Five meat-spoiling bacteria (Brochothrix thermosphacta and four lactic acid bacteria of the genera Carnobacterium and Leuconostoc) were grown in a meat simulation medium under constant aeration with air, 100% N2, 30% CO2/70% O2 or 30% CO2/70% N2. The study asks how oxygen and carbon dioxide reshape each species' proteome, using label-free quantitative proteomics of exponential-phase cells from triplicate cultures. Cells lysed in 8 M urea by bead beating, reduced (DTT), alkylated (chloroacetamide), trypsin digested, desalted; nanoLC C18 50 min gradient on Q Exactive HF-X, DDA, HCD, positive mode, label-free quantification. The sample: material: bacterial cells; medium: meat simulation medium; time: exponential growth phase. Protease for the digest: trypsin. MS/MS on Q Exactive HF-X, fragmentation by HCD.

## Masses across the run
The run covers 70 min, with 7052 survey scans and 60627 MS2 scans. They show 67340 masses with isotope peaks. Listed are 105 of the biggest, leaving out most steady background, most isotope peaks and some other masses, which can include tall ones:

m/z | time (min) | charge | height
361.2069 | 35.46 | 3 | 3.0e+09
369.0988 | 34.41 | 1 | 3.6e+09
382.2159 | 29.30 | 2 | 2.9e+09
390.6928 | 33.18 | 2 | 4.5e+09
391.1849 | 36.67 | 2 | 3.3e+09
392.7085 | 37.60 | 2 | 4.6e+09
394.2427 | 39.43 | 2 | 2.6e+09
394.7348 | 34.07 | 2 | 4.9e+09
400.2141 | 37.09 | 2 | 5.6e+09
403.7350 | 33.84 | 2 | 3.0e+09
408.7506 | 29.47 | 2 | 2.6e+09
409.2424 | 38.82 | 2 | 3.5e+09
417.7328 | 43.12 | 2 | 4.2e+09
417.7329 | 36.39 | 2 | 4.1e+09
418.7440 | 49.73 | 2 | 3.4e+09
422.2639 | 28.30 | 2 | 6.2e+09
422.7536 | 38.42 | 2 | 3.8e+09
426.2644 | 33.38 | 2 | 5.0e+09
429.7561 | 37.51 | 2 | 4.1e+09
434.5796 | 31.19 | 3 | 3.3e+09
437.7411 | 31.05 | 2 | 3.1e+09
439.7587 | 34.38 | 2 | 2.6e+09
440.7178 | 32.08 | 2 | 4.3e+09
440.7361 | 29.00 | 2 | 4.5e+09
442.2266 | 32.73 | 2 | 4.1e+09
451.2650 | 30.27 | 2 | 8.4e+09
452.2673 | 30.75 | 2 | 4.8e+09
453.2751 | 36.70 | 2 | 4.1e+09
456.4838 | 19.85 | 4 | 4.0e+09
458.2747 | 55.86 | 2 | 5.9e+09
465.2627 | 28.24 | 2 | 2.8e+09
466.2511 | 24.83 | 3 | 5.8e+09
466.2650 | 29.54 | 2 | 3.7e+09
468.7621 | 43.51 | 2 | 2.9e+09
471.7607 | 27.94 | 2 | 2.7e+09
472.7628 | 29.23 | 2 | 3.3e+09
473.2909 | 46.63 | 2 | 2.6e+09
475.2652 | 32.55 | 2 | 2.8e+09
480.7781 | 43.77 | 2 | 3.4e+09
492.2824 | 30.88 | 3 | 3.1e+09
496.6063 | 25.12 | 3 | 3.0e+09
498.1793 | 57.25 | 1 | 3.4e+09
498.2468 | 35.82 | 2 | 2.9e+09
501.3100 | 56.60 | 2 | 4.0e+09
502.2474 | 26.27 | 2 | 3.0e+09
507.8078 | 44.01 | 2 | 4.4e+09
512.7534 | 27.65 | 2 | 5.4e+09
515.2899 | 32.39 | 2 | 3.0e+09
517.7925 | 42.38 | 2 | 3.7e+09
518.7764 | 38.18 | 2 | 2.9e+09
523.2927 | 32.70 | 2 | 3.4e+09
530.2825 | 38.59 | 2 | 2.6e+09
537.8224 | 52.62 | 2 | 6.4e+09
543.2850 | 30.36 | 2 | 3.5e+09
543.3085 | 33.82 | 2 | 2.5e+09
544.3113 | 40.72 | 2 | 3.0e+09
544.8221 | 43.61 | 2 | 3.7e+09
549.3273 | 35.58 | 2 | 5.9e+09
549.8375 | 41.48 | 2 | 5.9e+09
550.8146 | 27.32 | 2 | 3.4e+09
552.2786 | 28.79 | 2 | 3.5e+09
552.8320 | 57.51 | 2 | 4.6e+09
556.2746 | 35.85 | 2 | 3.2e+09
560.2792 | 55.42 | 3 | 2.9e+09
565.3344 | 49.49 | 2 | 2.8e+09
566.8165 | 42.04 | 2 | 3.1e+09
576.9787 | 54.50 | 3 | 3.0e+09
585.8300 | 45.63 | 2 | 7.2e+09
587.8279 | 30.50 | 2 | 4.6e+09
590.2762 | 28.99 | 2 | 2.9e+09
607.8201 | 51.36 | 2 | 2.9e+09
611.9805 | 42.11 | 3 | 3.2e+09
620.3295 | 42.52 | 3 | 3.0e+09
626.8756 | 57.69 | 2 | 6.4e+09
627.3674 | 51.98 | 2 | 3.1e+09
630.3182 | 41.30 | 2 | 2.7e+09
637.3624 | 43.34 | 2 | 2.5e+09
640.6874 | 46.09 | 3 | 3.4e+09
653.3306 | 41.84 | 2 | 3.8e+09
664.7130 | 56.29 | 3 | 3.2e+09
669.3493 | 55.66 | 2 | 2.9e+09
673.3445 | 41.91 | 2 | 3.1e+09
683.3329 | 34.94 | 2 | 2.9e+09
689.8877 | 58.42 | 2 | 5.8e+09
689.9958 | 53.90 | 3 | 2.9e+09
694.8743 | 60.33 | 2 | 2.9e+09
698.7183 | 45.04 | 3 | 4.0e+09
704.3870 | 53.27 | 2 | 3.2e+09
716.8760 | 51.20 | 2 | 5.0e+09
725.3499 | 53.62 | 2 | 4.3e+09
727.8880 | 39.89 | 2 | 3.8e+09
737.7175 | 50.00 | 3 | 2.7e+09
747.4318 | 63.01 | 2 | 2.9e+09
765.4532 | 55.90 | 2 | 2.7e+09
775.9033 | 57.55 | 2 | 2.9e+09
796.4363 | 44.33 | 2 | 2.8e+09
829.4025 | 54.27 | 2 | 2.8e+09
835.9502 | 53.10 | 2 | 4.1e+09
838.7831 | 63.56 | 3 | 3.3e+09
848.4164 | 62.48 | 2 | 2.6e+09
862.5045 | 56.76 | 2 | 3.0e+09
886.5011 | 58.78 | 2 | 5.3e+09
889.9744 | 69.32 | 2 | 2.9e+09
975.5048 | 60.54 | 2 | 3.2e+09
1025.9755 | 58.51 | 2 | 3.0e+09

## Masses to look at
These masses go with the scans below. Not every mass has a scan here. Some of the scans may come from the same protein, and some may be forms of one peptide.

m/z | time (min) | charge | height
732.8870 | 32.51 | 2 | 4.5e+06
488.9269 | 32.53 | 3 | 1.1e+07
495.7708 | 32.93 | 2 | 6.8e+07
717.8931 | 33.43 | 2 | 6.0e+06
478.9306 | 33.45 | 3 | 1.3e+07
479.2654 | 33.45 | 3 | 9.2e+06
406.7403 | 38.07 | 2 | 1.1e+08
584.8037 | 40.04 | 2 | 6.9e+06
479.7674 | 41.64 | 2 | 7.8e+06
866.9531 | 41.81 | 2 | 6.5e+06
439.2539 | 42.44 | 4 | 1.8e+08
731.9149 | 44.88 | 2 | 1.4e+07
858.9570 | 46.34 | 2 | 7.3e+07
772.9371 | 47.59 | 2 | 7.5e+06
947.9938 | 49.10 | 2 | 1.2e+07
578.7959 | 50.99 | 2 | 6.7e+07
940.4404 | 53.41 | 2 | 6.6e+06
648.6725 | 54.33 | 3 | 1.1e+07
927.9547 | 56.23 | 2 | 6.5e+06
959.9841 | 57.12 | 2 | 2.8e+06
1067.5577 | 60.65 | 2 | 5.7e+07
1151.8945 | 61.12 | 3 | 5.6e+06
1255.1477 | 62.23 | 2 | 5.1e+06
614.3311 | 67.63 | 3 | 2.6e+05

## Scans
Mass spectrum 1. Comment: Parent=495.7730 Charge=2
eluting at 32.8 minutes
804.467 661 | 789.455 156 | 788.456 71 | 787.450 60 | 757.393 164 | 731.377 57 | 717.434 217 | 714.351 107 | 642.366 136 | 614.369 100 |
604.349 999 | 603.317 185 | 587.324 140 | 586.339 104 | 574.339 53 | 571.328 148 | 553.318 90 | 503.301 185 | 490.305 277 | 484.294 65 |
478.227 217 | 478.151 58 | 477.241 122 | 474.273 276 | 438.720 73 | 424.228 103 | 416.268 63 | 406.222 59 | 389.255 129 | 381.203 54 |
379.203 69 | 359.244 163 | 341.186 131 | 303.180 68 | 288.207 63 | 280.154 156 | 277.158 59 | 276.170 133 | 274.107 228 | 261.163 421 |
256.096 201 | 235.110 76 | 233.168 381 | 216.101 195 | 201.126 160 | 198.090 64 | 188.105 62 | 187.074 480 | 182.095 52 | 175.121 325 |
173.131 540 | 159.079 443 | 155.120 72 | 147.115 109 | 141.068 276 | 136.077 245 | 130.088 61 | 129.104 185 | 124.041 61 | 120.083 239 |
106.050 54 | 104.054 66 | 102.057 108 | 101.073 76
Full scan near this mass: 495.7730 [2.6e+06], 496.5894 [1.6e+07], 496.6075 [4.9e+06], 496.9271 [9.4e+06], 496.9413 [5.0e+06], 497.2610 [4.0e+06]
Rank 1: GESINTITR
Confidence: confident
Alternative assignments: none
From: ABC transporter permease/substrate binding protein (KIJ07_03280, A0ABS7V255)
Marked peaks:
- 102.057: immonium E
- 159.079: a2
- 175.121: y1
- 187.074: b2
- 256.096: b3-H2O
- 274.107: b3
- 276.170: y2
- 389.255: y3
- 490.305: y4
- 586.339: y5-H2O
- 587.324: y5-NH3
- 604.349: y5
- 717.434: y6
- 804.467: y7
Probably mixed in: VRDLSADQEDAIR/3 at m/z 496.59, with y2 288.207, y3 359.244, y4 474.273, b4 484.294, b5 571.328, y5 603.317, b6 642.366, y6 731.377, b7 757.393

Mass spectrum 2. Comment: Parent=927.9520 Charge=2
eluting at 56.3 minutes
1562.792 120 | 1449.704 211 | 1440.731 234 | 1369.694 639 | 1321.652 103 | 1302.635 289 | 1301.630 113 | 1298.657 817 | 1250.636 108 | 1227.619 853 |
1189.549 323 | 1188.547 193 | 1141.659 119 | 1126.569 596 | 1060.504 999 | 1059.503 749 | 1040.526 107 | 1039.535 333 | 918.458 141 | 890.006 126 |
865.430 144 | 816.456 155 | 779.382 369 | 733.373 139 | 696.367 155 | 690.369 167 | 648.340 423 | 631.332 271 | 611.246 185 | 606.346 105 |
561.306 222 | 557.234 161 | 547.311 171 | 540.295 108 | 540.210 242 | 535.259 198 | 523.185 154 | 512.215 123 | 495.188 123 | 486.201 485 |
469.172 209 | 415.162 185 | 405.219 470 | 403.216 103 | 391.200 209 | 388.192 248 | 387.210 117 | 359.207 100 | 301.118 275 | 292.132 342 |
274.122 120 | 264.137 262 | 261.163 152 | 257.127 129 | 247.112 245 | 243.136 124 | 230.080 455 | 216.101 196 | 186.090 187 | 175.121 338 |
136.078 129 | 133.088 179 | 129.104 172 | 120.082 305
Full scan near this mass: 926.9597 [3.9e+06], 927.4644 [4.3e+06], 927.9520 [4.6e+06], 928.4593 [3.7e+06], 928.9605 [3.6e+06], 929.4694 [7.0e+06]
Rank 1: DNANAAATSLFMSGLSER
Confidence: confident
Alternative assignments: none
From: SAM-dependent methyltransferase (KII88_04500, A0AB35FYV5)
Marked peaks:
- 120.082: immonium F
- 175.121: y1
- 186.090: int(NA)
- 230.080: b2
- 257.127: int(ANA)
- 261.163: int(LF)
- 301.118: b3
- 391.200: y3
- 415.162: b4
- 469.172: b5-NH3
- 486.201: b5
- 540.210: b6-NH3
- 557.234: b6
- 561.306: y5
- 611.246: b7-NH3
- 648.340: y6
- 779.382: y7
- 1039.535: y9
- 1126.569: y10
- 1189.549: b12-H2O
- 1227.619: y11
- 1298.657: y12
- 1369.694: y13
- 1440.731: y14
Probably mixed in: QYLFLEPNDADMQIR/2 at m/z 926.96, with b2 292.132, b3 405.219, y4 547.311, y6 733.373, y9 1059.503, y10 1188.547, y11 1301.630

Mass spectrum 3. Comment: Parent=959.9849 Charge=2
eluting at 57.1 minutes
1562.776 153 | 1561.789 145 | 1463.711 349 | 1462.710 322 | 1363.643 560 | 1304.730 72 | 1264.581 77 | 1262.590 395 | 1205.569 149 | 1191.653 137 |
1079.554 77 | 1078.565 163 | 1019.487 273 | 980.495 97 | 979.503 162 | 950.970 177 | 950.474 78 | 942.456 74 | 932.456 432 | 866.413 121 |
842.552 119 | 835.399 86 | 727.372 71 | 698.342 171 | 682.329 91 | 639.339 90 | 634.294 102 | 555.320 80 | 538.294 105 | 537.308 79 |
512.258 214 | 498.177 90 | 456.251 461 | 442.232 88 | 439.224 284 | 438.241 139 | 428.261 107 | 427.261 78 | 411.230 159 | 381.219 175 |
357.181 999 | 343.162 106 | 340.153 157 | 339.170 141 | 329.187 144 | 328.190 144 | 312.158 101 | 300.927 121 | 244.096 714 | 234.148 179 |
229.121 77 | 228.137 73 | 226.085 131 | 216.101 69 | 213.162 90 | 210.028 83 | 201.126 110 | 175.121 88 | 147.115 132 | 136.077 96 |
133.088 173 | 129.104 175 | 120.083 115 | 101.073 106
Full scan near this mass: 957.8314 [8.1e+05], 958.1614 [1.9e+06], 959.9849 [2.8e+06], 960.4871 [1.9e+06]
Rank 1: QDIVVTGWSPHWMFSK via the M+1 peak
Confidence: confident
Alternative assignments: none
From: ABC transporter permease/substrate binding protein (KIJ07_03280, A0ABS7V255)
Marked peaks:
- 101.073: a1
- 120.083: immonium F
- 129.104: y1-H2O
- 147.115: y1
- 201.126: int(VT)
- 213.162: int(IV)
- 216.101: a2
- 226.085: b2-H2O
- 229.121: int(DI)
- 234.148: y2
- 244.096: b2
- 328.190: int(DIV)
- 329.187: a3
- 339.170: b3-H2O
- 340.153: b3-NH3
- 357.181: b3
- 381.219: y3
- 427.261: int(DIVV)
- 438.241: b4-H2O
- 439.224: b4-NH3
- 456.251: b4
- 512.258: y4
- 537.308: b5-H2O
- 538.294: b5-NH3
- 555.320: b5
- 639.339: b6-NH3
- 682.329: y11++
- 698.342: y5
- 835.399: y6
- 932.456: y7
- 950.474: precursor-H2O++
- 950.970: precursor-NH3++
- 1019.487: y8
- 1205.569: y9
- 1262.590: y10
- 1363.643: y11
- 1462.710: y12
- 1463.711: y12 isotope
- 1561.789: y13

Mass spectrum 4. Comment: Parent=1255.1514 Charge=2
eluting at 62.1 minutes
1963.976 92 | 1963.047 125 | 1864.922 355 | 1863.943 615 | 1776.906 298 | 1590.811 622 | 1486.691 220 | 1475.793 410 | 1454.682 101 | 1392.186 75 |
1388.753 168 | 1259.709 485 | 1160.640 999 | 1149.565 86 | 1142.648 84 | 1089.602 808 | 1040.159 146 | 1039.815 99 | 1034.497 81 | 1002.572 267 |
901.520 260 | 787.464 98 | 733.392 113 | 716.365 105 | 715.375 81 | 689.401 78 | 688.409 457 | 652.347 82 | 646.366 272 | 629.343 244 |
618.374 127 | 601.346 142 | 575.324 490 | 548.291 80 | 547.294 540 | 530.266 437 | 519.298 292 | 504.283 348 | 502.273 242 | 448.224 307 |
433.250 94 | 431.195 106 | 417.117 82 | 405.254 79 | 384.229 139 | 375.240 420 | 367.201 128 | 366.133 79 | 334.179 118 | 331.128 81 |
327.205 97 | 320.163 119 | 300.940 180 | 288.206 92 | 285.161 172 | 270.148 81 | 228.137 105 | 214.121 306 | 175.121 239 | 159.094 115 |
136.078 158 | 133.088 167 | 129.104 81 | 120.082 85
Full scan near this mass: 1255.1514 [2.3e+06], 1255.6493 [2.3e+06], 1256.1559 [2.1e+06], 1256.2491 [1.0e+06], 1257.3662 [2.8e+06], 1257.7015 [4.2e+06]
Rank 1: VNLGYVSWDSEVASTNVLAESLR
Confidence: confident
Alternative assignments: none
From: ABC transporter permease/substrate binding protein (KIJ07_03280, A0ABS7V255)
Marked peaks:
- 136.078: immonium Y
- 159.094: immonium W
- 175.121: y1
- 214.121: b2
- 228.137: int(NL)
- 285.161: int(NLG)
- 288.206: y2
- 320.163: int(GYV)
- 327.205: b3
- 334.179: int(LGY)
- 367.201: b4-NH3
- 375.240: y3
- 384.229: b4
- 433.250: int(LGYV)
- 448.224: int(NLGY)
- 504.283: y4
- 519.298: a5
- 530.266: b5-NH3
- 547.294: b5
- 575.324: y5
- 629.343: b6-NH3
- 646.366: b6
- 688.409: y6
- 716.365: b7-NH3
- 733.392: b7
- 901.520: y8
- 1002.572: y9
- 1034.497: b9
- 1089.602: y10
- 1160.640: y11
- 1259.709: y12
- 1388.753: y13
- 1475.793: y14
- 1590.811: y15
- 1776.906: y16
- 1863.943: y17

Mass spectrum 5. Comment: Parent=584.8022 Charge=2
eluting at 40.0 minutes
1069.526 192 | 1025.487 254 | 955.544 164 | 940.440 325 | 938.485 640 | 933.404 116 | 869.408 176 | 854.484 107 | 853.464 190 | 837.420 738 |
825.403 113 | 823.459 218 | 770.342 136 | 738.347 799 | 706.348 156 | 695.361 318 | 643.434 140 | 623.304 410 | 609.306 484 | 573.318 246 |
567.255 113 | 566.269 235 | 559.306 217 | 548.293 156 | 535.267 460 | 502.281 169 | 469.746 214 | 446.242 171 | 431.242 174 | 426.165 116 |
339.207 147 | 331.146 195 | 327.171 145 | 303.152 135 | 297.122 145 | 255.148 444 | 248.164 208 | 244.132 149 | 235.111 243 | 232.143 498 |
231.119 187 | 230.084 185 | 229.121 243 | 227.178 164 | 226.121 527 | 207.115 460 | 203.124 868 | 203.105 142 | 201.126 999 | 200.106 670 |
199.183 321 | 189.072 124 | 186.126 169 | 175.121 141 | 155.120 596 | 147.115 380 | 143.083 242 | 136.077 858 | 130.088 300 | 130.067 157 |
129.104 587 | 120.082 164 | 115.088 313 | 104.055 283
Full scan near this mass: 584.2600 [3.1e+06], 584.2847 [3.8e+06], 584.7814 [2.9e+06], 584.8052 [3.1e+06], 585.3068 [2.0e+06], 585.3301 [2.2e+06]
Rank 1: VMDKFNWTK
Confidence: confident
Alternative assignments: none
From: ABC transporter permease/substrate binding protein (KIJ07_03280, A0ABS7V255)
Marked peaks:
- 104.055: immonium M
- 120.082: immonium F
- 129.104: y1-H2O
- 130.088: y1-NH3
- 147.115: y1
- 203.124: a2
- 231.119: b2
- 248.164: y2
- 469.746: y7++
- 535.267: y8++
- 548.293: y4
- 695.361: y5
- 823.459: y6
- 938.485: y7
- 1069.526: y8
Probably mixed in: AAGMVEYVDGR/2 at m/z 584.28, with b2 143.083, y1 175.121, b3 200.106, y2 232.143, b4 331.146, y4 446.242, y5 609.306, y6 738.347, y7 837.420, y9 1025.487

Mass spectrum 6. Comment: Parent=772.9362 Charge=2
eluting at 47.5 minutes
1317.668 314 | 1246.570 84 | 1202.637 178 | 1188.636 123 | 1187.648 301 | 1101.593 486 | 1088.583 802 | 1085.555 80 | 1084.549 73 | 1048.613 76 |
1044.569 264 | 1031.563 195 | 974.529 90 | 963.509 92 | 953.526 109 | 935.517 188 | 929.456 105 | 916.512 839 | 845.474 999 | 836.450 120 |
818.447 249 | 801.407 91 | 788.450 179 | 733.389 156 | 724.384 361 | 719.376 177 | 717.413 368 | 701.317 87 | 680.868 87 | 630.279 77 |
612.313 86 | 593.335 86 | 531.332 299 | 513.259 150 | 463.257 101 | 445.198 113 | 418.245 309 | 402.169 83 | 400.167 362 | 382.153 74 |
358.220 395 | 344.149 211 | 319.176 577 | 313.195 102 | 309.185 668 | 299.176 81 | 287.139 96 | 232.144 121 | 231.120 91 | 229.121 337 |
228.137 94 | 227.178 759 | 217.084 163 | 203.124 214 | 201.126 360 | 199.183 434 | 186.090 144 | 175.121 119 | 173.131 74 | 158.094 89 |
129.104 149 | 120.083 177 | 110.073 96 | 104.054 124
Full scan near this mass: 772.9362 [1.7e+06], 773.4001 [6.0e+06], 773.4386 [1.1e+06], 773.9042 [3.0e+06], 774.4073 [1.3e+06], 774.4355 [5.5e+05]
Rank 1: LIMVGGGVVNAATSQK
Confidence: confident
Alternative assignments: none
From: ABC transporter permease/substrate binding protein (KIJ07_03280, A0ABS7V255)
Marked peaks:
- 104.054: immonium M
- 129.104: y1-H2O
- 199.183: a2
- 227.178: b2
- 358.220: b3
- 463.257: y4
- 719.376: y7
- 818.447: y8
- 974.529: y10
- 1031.563: y11
- 1088.583: y12
- 1187.648: y13

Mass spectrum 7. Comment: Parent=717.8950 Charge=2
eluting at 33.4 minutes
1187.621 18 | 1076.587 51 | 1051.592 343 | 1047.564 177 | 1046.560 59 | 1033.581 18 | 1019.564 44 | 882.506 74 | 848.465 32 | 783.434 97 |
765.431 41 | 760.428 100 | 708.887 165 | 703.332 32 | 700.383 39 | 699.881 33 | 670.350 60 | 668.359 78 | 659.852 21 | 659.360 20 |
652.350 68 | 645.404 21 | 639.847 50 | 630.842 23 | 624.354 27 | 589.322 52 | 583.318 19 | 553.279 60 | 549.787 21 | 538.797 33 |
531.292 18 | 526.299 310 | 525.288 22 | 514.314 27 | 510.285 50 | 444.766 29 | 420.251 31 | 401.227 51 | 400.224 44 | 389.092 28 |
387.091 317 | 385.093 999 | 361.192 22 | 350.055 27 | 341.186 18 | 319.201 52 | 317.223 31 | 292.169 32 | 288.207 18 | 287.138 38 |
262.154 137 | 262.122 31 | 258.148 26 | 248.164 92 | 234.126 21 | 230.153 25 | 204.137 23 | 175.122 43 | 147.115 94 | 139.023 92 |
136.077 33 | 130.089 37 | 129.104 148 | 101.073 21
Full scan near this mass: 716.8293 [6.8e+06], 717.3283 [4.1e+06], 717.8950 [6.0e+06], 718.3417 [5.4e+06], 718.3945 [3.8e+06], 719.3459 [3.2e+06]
Rank 1: VGTTGHVLSYTATK
Confidence: confident
Alternative assignments: none
From: SAM-dependent methyltransferase (KII88_04500, A0AB35FYV5)
Marked peaks:
- 129.104: a2
- 130.089: y1-NH3
- 136.077: immonium Y
- 147.115: y1
- 230.153: a3
- 248.164: y2
- 258.148: b3
- 319.201: y3
- 341.186: b4-H2O
- 420.251: y4
- 510.285: y9++
- 525.288: a6
- 538.797: y10++
- 549.787: b11-H2O++
- 553.279: b6
- 583.318: y5
- 589.322: y11++
- 624.354: a7
- 630.842: y12-H2O++
- 639.847: y12++
- 652.350: b7
- 668.359: y13++
- 670.350: y6
- 708.887: precursor-H2O++
- 765.431: b8
- 783.434: y7
- 882.506: y8
- 1019.564: y9
- 1076.587: y10
- 1187.621: b12

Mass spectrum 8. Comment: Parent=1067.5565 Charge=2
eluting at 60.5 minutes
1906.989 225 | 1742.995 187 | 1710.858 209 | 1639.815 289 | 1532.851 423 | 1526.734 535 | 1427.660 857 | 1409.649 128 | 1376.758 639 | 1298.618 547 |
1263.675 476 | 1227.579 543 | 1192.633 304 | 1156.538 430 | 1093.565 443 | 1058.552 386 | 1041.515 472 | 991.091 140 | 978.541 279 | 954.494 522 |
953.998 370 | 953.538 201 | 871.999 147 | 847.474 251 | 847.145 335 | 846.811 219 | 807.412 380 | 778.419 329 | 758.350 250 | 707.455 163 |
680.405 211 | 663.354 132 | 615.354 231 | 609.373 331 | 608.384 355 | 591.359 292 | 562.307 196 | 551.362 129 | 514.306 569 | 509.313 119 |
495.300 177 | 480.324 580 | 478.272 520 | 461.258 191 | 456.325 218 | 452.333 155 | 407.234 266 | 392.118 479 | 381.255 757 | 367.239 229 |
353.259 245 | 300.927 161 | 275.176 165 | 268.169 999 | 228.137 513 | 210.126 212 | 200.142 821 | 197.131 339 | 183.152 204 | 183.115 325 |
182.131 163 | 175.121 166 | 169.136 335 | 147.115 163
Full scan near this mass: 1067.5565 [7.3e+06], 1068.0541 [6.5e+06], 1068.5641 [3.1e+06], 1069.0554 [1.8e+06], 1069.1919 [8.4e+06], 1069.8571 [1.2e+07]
Rank 1: QVPVALVEAADSFGSTTWQK
Confidence: confident
Alternative assignments: none
From: ABC transporter permease/substrate binding protein (KIJ07_03280, A0ABS7V255)
Marked peaks:
- 147.115: y1
- 169.136: int(VP-CO)
- 197.131: int(VP)
- 200.142: a2
- 210.126: b2-H2O
- 228.137: b2
- 268.169: int(PVA)
- 275.176: y2
- 367.239: int(VPVA)
- 381.255: int(PVAL)
- 407.234: b4-NH3
- 461.258: y3
- 478.272: b5-NH3
- 480.324: int(PVALV)
- 495.300: b5
- 562.307: y4
- 591.359: b6-NH3
- 608.384: b6
- 609.373: int(PVALVE)
- 663.354: y5
- 707.455: b7
- 807.412: y7
- 953.998: y18++
- 954.494: y18++ isotope
- 1041.515: y9
- 1058.552: precursor-H2O++
- 1156.538: y10
- 1227.579: y11
- 1298.618: y12
- 1409.649: y13-H2O
- 1427.660: y13
- 1526.734: y14
- 1639.815: y15
- 1710.858: y16
- 1906.989: y18

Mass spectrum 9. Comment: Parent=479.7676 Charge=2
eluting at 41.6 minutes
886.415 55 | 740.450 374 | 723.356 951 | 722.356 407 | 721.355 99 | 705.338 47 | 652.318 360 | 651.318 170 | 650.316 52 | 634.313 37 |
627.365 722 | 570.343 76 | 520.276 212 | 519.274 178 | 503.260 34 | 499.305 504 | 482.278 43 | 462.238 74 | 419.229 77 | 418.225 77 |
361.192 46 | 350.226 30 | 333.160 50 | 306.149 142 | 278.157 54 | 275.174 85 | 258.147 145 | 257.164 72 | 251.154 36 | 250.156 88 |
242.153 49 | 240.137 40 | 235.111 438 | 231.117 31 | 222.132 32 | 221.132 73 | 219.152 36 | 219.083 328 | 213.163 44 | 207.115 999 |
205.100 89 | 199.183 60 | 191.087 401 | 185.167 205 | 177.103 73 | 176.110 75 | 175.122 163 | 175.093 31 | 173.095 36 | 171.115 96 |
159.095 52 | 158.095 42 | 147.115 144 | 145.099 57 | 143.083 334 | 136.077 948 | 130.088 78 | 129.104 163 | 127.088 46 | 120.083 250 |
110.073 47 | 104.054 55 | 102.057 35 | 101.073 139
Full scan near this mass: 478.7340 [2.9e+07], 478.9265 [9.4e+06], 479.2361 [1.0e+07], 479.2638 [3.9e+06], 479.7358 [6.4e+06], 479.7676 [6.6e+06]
Rank 1: SMIGAPGLGR
Confidence: confident
Alternative assignments: none
From: ABC transporter permease/substrate binding protein (KIJ07_03280, A0ABS7V255)
Marked peaks:
- 104.054: immonium M
- 158.095: y1-NH3
- 175.122: y1
- 191.087: a2
- 219.083: b2
- 242.153: int(IGA)
- 250.156: y5++
- 482.278: y5-NH3
- 499.305: y5
- 570.343: y6
- 627.365: y7
- 740.450: y8

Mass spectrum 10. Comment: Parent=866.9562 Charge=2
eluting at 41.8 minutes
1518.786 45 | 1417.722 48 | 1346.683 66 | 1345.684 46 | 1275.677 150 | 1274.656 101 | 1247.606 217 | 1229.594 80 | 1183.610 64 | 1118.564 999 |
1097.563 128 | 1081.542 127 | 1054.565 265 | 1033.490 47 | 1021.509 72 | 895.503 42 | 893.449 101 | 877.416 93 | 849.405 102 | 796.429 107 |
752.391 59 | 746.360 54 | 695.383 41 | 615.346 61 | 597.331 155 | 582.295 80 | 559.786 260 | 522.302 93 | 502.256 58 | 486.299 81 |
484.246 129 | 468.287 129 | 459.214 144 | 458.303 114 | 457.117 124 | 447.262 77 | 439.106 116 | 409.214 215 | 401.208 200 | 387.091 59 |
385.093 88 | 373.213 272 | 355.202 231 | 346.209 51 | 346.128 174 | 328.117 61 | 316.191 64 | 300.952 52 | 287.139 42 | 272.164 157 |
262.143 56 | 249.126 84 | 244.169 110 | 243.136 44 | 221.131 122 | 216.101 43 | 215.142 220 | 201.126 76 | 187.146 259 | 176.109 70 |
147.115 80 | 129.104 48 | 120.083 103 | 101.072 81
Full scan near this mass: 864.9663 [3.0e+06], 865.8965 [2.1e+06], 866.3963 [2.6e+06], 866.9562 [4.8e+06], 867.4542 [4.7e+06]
Rank 1: TITGIEPGAGEM(ox)ITAQK
Confidence: confident
Alternative assignments: none
From: ABC transporter permease/substrate binding protein (KIJ07_03280, A0ABS7V255)
Marked peaks:
- 101.072: immonium Q
- 129.104: y1-H2O
- 147.115: y1
- 187.146: a2
- 215.142: b2
- 243.136: int(IE)
- 272.164: int(ITG)
- 316.191: b3
- 346.209: y3
- 355.202: b4-H2O
- 373.213: b4
- 401.208: int(TGIE)
- 447.262: y4
- 458.303: a5
- 468.287: b5-H2O
- 486.299: b5
- 502.256: y10-H2O++
- 559.786: y11++
- 597.331: b6-H2O
- 615.346: b6
- 893.449: y8
- 1021.509: y10
- 1054.565: y11-CH4SO
- 1118.564: y11
- 1183.610: y12-CH4SO
- 1229.594: y12-H2O
- 1247.606: y12
- 1417.722: y14

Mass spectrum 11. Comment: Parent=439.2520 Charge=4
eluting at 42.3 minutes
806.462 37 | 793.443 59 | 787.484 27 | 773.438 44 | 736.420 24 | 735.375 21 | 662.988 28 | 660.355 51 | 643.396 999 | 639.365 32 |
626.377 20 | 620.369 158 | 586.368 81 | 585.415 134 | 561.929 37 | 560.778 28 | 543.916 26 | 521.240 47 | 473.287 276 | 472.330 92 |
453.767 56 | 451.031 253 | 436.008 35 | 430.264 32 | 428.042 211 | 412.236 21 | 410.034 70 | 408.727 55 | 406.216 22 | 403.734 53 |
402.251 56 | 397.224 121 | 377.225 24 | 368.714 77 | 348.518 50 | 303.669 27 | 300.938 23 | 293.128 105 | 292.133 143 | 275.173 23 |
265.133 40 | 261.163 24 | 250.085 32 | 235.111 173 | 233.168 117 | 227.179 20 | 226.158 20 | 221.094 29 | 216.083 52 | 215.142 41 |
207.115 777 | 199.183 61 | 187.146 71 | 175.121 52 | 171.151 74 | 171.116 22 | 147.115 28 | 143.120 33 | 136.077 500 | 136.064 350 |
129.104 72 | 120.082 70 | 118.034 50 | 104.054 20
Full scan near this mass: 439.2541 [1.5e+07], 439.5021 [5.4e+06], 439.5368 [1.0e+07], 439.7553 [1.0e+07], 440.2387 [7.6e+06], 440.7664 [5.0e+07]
Rank 1: YKNDITLLGPNLHGAK
Confidence: confident
Alternative assignments: none
From: ABC transporter permease/substrate binding protein (KIJ07_03280, A0ABS7V255)
Marked peaks:
- 129.104: y1-H2O
- 136.077: immonium Y
- 147.115: y1
- 275.173: y3
- 368.714: y7++
- 397.224: y8++
- 406.216: b3
- 412.236: y4
- 453.767: y9++
- 521.240: b4
- 639.365: y6
- 735.375: b6
- 736.420: y7
- 793.443: y8
Probably mixed in: AYGLANLR/2 at m/z 439.25, with y1 175.121, b2 235.111, b3 292.133, y3 402.251, y4 473.287, y6 643.396, y7 806.462

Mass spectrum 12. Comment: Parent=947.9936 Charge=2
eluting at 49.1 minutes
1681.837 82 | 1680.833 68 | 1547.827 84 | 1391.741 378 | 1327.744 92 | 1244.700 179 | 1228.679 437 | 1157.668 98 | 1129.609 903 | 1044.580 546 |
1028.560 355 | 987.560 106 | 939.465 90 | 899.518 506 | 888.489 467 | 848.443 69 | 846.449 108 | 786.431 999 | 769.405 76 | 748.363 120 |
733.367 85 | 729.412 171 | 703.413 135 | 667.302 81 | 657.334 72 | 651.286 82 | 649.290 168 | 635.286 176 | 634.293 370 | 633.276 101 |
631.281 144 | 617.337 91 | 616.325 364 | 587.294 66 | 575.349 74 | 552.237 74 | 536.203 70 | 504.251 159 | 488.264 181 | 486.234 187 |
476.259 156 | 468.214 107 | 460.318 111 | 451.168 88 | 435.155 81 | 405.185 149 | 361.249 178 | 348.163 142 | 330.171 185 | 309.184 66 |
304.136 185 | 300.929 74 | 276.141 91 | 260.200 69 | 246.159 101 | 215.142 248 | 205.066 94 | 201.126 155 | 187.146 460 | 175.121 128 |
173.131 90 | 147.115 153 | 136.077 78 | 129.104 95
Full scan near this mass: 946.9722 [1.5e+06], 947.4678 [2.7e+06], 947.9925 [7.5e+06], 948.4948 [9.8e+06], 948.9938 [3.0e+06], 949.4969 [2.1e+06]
Rank 1: TIDSSYVTELGIQNQAR
Confidence: confident
Alternative assignments: none
From: SAM-dependent methyltransferase (KII88_04500, A0AB35FYV5)
Marked peaks:
- 136.077: immonium Y
- 173.131: int(VT-CO)
- 175.121: y1
- 187.146: a2
- 201.126: int(VT)
- 215.142: b2
- 246.159: y2
- 330.171: b3
- 488.264: y4
- 616.325: y5
- 649.290: b6-H2O
- 667.302: b6
- 729.412: y6
- 748.363: b7-H2O
- 769.405: y7-NH3
- 786.431: y7
- 899.518: y8
- 1028.560: y9
- 1129.609: y10
- 1228.679: y11
- 1391.741: y12
- 1680.833: y15
- 1681.837: y15 isotope

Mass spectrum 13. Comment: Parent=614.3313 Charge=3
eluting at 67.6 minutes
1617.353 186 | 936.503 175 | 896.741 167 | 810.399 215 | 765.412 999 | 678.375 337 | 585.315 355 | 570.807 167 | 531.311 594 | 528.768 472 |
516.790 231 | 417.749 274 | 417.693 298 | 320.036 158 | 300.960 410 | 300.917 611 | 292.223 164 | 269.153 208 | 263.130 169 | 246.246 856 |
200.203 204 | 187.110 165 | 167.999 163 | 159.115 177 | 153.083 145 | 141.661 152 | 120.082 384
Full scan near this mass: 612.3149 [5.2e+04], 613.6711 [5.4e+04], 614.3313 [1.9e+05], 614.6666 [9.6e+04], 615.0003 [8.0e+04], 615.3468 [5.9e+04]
Rank 1: no peptide assigned

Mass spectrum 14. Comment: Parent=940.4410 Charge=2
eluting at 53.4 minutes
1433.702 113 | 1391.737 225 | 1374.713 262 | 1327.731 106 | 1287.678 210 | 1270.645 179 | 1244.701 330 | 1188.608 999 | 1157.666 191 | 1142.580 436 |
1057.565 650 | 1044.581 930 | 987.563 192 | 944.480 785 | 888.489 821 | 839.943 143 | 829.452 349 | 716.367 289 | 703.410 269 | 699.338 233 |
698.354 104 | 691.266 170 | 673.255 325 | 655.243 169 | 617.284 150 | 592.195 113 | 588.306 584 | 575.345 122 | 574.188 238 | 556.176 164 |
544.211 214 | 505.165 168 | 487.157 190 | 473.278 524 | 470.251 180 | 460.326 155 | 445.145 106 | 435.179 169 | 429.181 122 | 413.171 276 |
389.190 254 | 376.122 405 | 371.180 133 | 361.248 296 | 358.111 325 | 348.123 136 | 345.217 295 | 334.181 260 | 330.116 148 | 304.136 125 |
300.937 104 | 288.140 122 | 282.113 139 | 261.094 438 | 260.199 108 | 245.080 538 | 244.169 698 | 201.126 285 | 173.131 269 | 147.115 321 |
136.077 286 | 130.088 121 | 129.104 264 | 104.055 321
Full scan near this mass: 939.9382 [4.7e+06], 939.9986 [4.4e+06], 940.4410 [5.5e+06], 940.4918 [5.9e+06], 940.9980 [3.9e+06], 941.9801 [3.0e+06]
Rank 1: EDMESVMLDIQN(deam)GATPK via the M+1 peak
Confidence: probable
Alternative assignments: none
From: ABC transporter permease/substrate binding protein (KIJ07_03280, A0ABS7V255)
Marked peaks:
- 104.055: immonium M
- 129.104: y1-H2O
- 130.088: y1-NH3
- 147.115: y1
- 244.169: y2
- 245.080: b2
- 261.094: int(ME)
- 345.217: y3
- 348.123: a3
- 358.111: b3-H2O
- 376.122: b3
- 473.278: y5
- 487.157: b4-H2O
- 505.165: b4
- 574.188: b5-H2O
- 588.306: y6
- 592.195: b5
- 673.255: b6-H2O
- 691.266: b6
- 698.354: y7-H2O
- 699.338: y7-NH3
- 716.367: y7
- 829.452: y8
- 944.480: y9
- 1057.565: y10
- 1188.608: y11
- 1270.645: y12-NH3
- 1287.678: y12
- 1374.713: y13

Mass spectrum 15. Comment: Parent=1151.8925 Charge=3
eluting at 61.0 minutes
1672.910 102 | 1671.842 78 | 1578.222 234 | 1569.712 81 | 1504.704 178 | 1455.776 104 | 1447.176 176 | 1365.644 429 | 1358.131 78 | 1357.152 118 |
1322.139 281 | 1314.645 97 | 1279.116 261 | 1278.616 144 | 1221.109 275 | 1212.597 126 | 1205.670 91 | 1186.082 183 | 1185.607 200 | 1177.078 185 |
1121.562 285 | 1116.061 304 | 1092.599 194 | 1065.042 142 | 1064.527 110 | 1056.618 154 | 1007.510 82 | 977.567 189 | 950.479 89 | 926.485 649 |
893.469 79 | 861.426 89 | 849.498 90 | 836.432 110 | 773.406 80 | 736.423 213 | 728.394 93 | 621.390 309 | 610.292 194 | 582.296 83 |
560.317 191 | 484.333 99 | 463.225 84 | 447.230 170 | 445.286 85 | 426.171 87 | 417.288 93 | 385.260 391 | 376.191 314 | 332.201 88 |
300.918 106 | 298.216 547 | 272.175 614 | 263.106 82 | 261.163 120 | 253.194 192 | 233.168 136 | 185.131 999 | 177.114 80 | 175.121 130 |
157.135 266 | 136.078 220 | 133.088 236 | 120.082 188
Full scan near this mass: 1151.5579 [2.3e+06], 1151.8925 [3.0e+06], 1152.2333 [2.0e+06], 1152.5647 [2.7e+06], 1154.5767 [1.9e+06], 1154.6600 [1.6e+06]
Rank 1: IAIFDYSSDAQNNNDLSESYIDQIDHVLPR via the M+1 peak
Confidence: confident
Alternative assignments: none
From: SAM-dependent methyltransferase (KII88_04500, A0AB35FYV5)
Marked peaks:
- 120.082: immonium F
- 136.078: immonium Y
- 157.135: a2
- 175.121: y1
- 185.131: b2
- 233.168: int(IF-CO)
- 261.163: int(IF)
- 263.106: int(FD)
- 272.175: y2
- 298.216: b3
- 332.201: int(AIF)
- 376.191: int(IFD)
- 385.260: y3
- 417.288: a4
- 426.171: int(FDY)
- 445.286: b4
- 447.230: int(AIFD)
- 484.333: y4
- 560.317: b5
- 621.390: y5
- 728.394: y12++
- 736.423: y6
- 836.432: y14++
- 849.498: y7
- 950.479: y16++
- 977.567: y8
- 1007.510: y17++
- 1064.527: y18++
- 1092.599: y9
- 1121.562: y19++
- 1177.078: y20-NH3++
- 1185.607: y20++
- 1205.670: y10
- 1212.597: y21-NH3++
- 1221.109: y21++
- 1278.616: y22++
- 1279.116: y22++ isotope
- 1322.139: y23++
- 1357.152: y24-NH3++
- 1365.644: y24++
- 1447.176: y25++
- 1455.776: y12
- 1504.704: y26++
- 1569.712: y27-NH3++
- 1578.222: y27++
- 1671.842: y14

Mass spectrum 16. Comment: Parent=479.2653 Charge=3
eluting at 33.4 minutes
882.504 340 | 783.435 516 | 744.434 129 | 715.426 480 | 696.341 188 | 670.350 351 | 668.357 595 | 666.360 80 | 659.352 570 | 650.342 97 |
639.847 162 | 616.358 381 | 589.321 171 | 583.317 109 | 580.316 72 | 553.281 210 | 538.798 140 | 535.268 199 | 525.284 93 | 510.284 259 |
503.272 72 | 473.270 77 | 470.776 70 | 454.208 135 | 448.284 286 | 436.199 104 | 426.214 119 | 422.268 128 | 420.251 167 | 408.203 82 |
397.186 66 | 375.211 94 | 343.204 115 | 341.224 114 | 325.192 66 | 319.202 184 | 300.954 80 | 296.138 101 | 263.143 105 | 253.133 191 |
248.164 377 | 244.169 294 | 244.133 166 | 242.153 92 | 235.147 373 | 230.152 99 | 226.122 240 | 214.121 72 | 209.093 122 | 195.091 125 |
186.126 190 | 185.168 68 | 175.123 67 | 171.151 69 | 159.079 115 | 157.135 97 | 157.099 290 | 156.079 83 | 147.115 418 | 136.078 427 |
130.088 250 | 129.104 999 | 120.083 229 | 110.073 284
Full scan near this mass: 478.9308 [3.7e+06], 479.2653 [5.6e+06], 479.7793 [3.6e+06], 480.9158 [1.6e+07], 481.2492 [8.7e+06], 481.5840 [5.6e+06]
Rank 1: VGTTGHVLSYTATK via the M+1 peak
Confidence: confident
Alternative assignments: none
From: SAM-dependent methyltransferase (KII88_04500, A0AB35FYV5)
Marked peaks:
- 110.073: immonium H
- 129.104: a2
- 130.088: y1-NH3
- 136.078: immonium Y
- 147.115: y1
- 157.099: b2
- 159.079: int(GT)
- 195.091: int(GH)
- 230.152: a3
- 248.164: y2
- 296.138: int(TGH)
- 319.202: y3
- 397.186: int(TTGH)
- 420.251: y4
- 510.284: y9++
- 525.284: a6
- 535.268: b6-H2O
- 538.798: y10++
- 553.281: b6
- 580.316: y11-H2O++
- 583.317: y5
- 589.321: y11++
- 639.847: y12++
- 659.352: y13-H2O++
- 668.357: y13++
- 670.350: y6
- 783.435: y7
- 882.504: y8

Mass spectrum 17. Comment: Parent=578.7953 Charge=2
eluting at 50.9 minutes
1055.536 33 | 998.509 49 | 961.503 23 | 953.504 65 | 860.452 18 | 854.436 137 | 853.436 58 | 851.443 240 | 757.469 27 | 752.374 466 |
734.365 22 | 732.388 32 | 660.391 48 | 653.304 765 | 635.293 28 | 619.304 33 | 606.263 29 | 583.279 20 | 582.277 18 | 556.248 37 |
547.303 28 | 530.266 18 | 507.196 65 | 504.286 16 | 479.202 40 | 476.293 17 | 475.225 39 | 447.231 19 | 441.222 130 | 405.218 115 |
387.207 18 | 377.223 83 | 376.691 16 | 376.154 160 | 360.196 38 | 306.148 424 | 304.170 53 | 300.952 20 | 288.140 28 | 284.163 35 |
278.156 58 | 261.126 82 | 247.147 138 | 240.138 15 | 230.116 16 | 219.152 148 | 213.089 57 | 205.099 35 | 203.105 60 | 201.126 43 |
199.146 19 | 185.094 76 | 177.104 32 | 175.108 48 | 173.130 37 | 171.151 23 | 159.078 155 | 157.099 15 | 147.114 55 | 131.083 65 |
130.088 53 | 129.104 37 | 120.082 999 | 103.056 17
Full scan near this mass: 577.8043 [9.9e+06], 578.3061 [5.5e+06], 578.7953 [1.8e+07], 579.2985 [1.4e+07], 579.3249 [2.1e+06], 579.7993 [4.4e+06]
Rank 1: TGFVVPDYMK
Confidence: confident
Alternative assignments: none
From: ABC transporter permease/substrate binding protein (KIJ07_03280, A0ABS7V255)
Marked peaks:
- 120.082: immonium F
- 129.104: y1-H2O
- 130.088: y1-NH3
- 131.083: a2
- 147.114: y1
- 159.078: b2
- 171.151: int(VV-CO)
- 177.104: int(GF-CO)
- 185.094: int(PD-CO)
- 199.146: int(VV)
- 205.099: int(GF)
- 213.089: int(PD)
- 219.152: int(FV-CO)
- 247.147: int(FV)
- 278.156: y2
- 288.140: b3-H2O
- 304.170: int(GFV)
- 306.148: b3
- 376.154: int(PDY)
- 376.691: y6++
- 377.223: a4
- 387.207: b4-H2O
- 405.218: b4
- 441.222: y3
- 475.225: int(VPDY)
- 476.293: a5
- 504.286: b5
- 507.196: int(PDYM)
- 556.248: y4
- 635.293: y5-H2O
- 653.304: y5
- 734.365: y6-H2O
- 752.374: y6
- 851.443: y7
- 998.509: y8
- 1055.536: y9
Probably mixed in: HQAPLLITQLNAMQR/3 at m/z 578.66, with b5 547.303, y5 619.304, b6 660.391, y6 732.388, y7 860.452, y8 961.503

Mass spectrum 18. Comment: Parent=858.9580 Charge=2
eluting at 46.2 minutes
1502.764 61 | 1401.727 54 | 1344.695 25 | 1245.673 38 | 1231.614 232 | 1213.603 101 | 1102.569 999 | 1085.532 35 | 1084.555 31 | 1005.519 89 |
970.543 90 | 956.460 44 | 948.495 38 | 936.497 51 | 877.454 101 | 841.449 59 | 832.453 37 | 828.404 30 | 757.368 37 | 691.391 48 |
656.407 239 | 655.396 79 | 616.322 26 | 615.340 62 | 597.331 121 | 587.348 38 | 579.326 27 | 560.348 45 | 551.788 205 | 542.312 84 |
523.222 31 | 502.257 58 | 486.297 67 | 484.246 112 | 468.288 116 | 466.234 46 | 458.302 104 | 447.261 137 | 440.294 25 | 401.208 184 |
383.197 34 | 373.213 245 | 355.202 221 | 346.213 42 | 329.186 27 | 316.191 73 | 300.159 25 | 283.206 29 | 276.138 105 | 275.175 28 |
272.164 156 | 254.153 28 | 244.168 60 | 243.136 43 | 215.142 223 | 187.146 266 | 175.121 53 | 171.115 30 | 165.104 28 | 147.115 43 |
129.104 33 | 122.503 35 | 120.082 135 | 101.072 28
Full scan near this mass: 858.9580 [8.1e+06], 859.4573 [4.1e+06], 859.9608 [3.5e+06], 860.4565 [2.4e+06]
Compared with scan 10, this peptide measures about 16.00 Da lighter. Recurring here: that scan's b2, b3, b4, b5, b6, y1, y3 and y4. Shifted by that mass, divided by the ion's charge: that scan's y8 to 877.454, y10 to 1005.519, y11 to 1102.569, y11++ to 551.788, y12 to 1231.614.
Rank 1: TITGIEPGAGEMITAQK
Confidence: confident
Alternative assignments: none
From: ABC transporter permease/substrate binding protein (KIJ07_03280, A0ABS7V255)
Marked peaks:
- 101.072: immonium Q
- 129.104: y1-H2O
- 147.115: y1
- 171.115: int(GI)
- 187.146: a2
- 215.142: b2
- 243.136: int(IE)
- 254.153: int(ITG-H2O)
- 272.164: int(ITG)
- 275.175: y2
- 300.159: int(GIE)
- 316.191: b3
- 329.186: y3-NH3
- 346.213: y3
- 355.202: b4-H2O
- 373.213: b4
- 401.208: int(TGIE)
- 447.261: y4
- 458.302: a5
- 466.234: y9-NH3++
- 468.288: b5-H2O
- 486.297: b5
- 551.788: y11++
- 560.348: y5
- 587.348: a6
- 597.331: b6-H2O
- 615.340: b6
- 691.391: y6
- 877.454: y8
- 948.495: y9
- 1005.519: y10
- 1084.555: y11-H2O
- 1102.569: y11
- 1213.603: y12-H2O
- 1231.614: y12
- 1344.695: y13
- 1401.727: y14
- 1502.764: y15

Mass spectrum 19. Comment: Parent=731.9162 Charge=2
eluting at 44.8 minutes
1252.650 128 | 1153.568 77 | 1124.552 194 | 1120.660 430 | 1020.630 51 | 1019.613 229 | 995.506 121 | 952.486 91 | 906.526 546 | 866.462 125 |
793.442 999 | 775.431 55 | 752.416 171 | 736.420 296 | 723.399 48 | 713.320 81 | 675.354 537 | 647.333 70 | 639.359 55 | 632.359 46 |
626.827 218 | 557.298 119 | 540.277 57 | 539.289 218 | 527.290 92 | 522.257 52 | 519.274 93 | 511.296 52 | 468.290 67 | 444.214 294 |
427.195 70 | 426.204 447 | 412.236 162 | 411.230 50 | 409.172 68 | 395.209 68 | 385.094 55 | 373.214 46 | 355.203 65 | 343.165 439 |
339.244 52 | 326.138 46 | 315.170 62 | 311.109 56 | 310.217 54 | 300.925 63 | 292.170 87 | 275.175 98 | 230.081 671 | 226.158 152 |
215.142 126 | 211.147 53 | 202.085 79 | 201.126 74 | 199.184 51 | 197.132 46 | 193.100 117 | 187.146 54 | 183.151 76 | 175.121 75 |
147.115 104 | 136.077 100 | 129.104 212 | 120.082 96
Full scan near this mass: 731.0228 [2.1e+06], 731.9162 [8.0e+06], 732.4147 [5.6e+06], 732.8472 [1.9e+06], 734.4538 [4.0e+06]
Relative to scan 11, the neutral mass is about 291.16 Da lighter. The peaks in common include that scan's y1, y3, y4, y6, y7 and y8. Shifted by that mass: that scan's b4 to 230.081 (b2 here), b6 to 444.214 (b4 here).
Rank 1: NDITLLGPNLHGAK
Confidence: confident
Alternative assignments: none
From: ABC transporter permease/substrate binding protein (KIJ07_03280, A0ABS7V255)
Marked peaks:
- 129.104: y1-H2O
- 147.115: y1
- 187.146: int(IT-CO)
- 197.132: int(IT-H2O)
- 201.126: y2-NH3
- 202.085: a2
- 215.142: int(IT)
- 230.081: b2
- 275.175: y3
- 315.170: a3
- 326.138: b3-NH3
- 343.165: b3
- 395.209: y4-NH3
- 412.236: y4
- 426.204: b4-H2O
- 444.214: b4
- 519.274: int(PNLHG)
- 539.289: b5-H2O
- 540.277: b5-NH3
- 557.298: b5
- 639.359: y6
- 723.399: precursor-NH3++
- 736.420: y7
- 793.442: y8
- 906.526: y9
- 1019.613: y10
- 1120.660: y11
Probably mixed in: LPKEENPFLGYR/2 at m/z 731.90, with y1 175.121, b2 211.147, b3 339.244, b4 468.290, y6 752.416, y7 866.462, y8 995.506, y9 1124.552, y10 1252.650

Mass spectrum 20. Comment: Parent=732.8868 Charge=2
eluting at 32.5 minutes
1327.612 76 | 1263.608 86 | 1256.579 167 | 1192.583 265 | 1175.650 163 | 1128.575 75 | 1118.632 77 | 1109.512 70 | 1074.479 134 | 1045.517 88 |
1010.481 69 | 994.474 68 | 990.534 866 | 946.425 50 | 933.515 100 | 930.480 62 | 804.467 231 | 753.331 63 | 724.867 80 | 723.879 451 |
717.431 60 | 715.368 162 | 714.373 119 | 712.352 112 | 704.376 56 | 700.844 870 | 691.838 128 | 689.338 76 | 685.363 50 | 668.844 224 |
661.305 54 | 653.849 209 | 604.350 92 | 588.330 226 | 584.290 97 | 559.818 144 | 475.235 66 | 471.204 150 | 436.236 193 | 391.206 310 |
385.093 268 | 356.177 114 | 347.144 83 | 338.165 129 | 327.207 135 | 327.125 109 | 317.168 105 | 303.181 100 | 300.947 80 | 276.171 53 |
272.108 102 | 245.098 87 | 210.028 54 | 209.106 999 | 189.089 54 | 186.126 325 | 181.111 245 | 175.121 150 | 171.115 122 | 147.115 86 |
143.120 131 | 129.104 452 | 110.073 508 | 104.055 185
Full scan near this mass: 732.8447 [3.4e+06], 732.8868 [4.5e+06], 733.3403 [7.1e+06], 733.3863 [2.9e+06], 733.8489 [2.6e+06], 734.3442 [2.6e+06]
Against scan 1, the neutral mass is about 474.23 Da heavier. Shared peaks include that scan's y1, y2, y5, y6 and y7. Shifted by that mass: that scan's b2 to 661.305 (b7 here).
Rank 1: GTMGKGESINTITR
Confidence: confident
Alternative assignments: none
From: ABC transporter permease/substrate binding protein (KIJ07_03280, A0ABS7V255)
Marked peaks:
- 104.055: immonium M
- 175.121: y1
- 272.108: b3-H2O
- 276.171: y2
- 317.168: int(MGK)
- 347.144: b4
- 475.235: b5
- 559.818: y10++
- 588.330: y11++
- 604.350: y5
- 653.849: y12++
- 661.305: b7
- 704.376: y13++
- 717.431: y6
- 723.879: precursor-H2O++
- 804.467: y7
- 933.515: y8
- 990.534: y9
- 1118.632: y10
- 1175.650: y11

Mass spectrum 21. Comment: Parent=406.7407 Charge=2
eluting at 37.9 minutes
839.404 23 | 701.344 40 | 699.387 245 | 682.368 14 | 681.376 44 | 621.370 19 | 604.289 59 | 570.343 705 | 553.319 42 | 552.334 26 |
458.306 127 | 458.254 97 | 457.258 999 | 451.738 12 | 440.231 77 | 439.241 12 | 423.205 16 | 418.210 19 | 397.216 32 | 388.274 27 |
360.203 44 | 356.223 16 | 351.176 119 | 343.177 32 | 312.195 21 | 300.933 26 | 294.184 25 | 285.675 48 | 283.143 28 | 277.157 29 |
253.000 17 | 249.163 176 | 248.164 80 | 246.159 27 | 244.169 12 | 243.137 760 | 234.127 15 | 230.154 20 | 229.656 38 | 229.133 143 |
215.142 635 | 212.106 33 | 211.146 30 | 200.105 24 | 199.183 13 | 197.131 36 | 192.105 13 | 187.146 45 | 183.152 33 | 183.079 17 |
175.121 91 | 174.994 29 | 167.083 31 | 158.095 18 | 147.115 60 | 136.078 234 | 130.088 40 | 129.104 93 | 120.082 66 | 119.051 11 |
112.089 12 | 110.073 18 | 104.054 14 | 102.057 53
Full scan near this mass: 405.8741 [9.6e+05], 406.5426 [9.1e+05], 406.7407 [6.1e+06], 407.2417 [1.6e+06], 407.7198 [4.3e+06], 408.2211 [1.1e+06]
Rank 1: LELPNAR
Confidence: confident
Alternative assignments: none
From: ABC transporter permease/substrate binding protein (KIJ07_03280, A0ABS7V255)
Marked peaks:
- 102.057: immonium E
- 112.089: immonium R-NH3
- 158.095: y1-NH3
- 175.121: y1
- 183.152: int(LP-CO)
- 211.146: int(LP)
- 212.106: int(PN)
- 215.142: a2
- 229.133: y4++
- 243.137: b2
- 246.159: y2
- 283.143: int(PNA)
- 285.675: y5++
- 343.177: y3-NH3
- 356.223: b3
- 360.203: y3
- 440.231: y4-NH3
- 457.258: y4
- 553.319: y5-NH3
- 570.343: y5
- 681.376: y6-H2O
- 699.387: y6

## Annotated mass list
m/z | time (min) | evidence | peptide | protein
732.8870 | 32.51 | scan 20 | GTMGKGESINTITR | ABC transporter permease/substrate binding protein (A0ABS7V255)
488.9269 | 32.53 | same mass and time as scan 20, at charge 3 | GTMGKGESINTITR | ABC transporter permease/substrate binding protein (A0ABS7V255)
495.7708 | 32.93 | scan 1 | GESINTITR | ABC transporter permease/substrate binding protein (A0ABS7V255)
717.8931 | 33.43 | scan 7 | VGTTGHVLSYTATK | SAM-dependent methyltransferase (A0AB35FYV5)
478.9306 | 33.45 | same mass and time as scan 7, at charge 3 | VGTTGHVLSYTATK | SAM-dependent methyltransferase (A0AB35FYV5)
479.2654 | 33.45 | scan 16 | VGTTGHVLSYTATK via the M+1 peak | SAM-dependent methyltransferase (A0AB35FYV5)
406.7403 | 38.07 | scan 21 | LELPNAR | ABC transporter permease/substrate binding protein (A0ABS7V255)
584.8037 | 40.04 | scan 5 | VMDKFNWTK | ABC transporter permease/substrate binding protein (A0ABS7V255)
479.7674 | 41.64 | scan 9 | SMIGAPGLGR | ABC transporter permease/substrate binding protein (A0ABS7V255)
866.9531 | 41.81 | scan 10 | TITGIEPGAGEM(ox)ITAQK | ABC transporter permease/substrate binding protein (A0ABS7V255)
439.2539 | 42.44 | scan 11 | YKNDITLLGPNLHGAK | ABC transporter permease/substrate binding protein (A0ABS7V255)
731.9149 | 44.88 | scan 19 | NDITLLGPNLHGAK | ABC transporter permease/substrate binding protein (A0ABS7V255)
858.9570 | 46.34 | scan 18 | TITGIEPGAGEMITAQK | ABC transporter permease/substrate binding protein (A0ABS7V255)
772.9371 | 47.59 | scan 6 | LIMVGGGVVNAATSQK | ABC transporter permease/substrate binding protein (A0ABS7V255)
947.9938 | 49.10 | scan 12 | TIDSSYVTELGIQNQAR | SAM-dependent methyltransferase (A0AB35FYV5)
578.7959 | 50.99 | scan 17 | TGFVVPDYMK | ABC transporter permease/substrate binding protein (A0ABS7V255)
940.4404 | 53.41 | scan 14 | EDMESVMLDIQN(deam)GATPK via the M+1 peak | ABC transporter permease/substrate binding protein (A0ABS7V255)
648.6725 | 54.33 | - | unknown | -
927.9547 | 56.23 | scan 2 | DNANAAATSLFMSGLSER | SAM-dependent methyltransferase (A0AB35FYV5)
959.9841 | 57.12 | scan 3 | QDIVVTGWSPHWMFSK via the M+1 peak | ABC transporter permease/substrate binding protein (A0ABS7V255)
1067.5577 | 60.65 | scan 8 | QVPVALVEAADSFGSTTWQK | ABC transporter permease/substrate binding protein (A0ABS7V255)
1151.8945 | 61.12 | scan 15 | IAIFDYSSDAQNNNDLSESYIDQIDHVLPR via the M+1 peak | SAM-dependent methyltransferase (A0AB35FYV5)
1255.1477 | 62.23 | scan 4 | VNLGYVSWDSEVASTNVLAESLR | ABC transporter permease/substrate binding protein (A0ABS7V255)
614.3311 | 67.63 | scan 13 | unknown | -

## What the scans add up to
- Scans 1, 3, 4, 5, 6, 8, 9, 10, 11, 14, 17, 18, 19, 20 and 21: 14 peptides of ABC transporter permease/substrate binding protein (KIJ07_03280, A0ABS7V255). These scans cover residues 179-198, 202-208, 230-239, 297-312, 318-340, 384-409, 423-439, 472-487, 498-511 and 524-549 of its 568 residues.
- Scans 2, 7, 12, 15 and 16: 4 peptides of SAM-dependent methyltransferase (KII88_04500, A0AB35FYV5). These scans cover residues 41-72 and 79-125 of its 173 residues.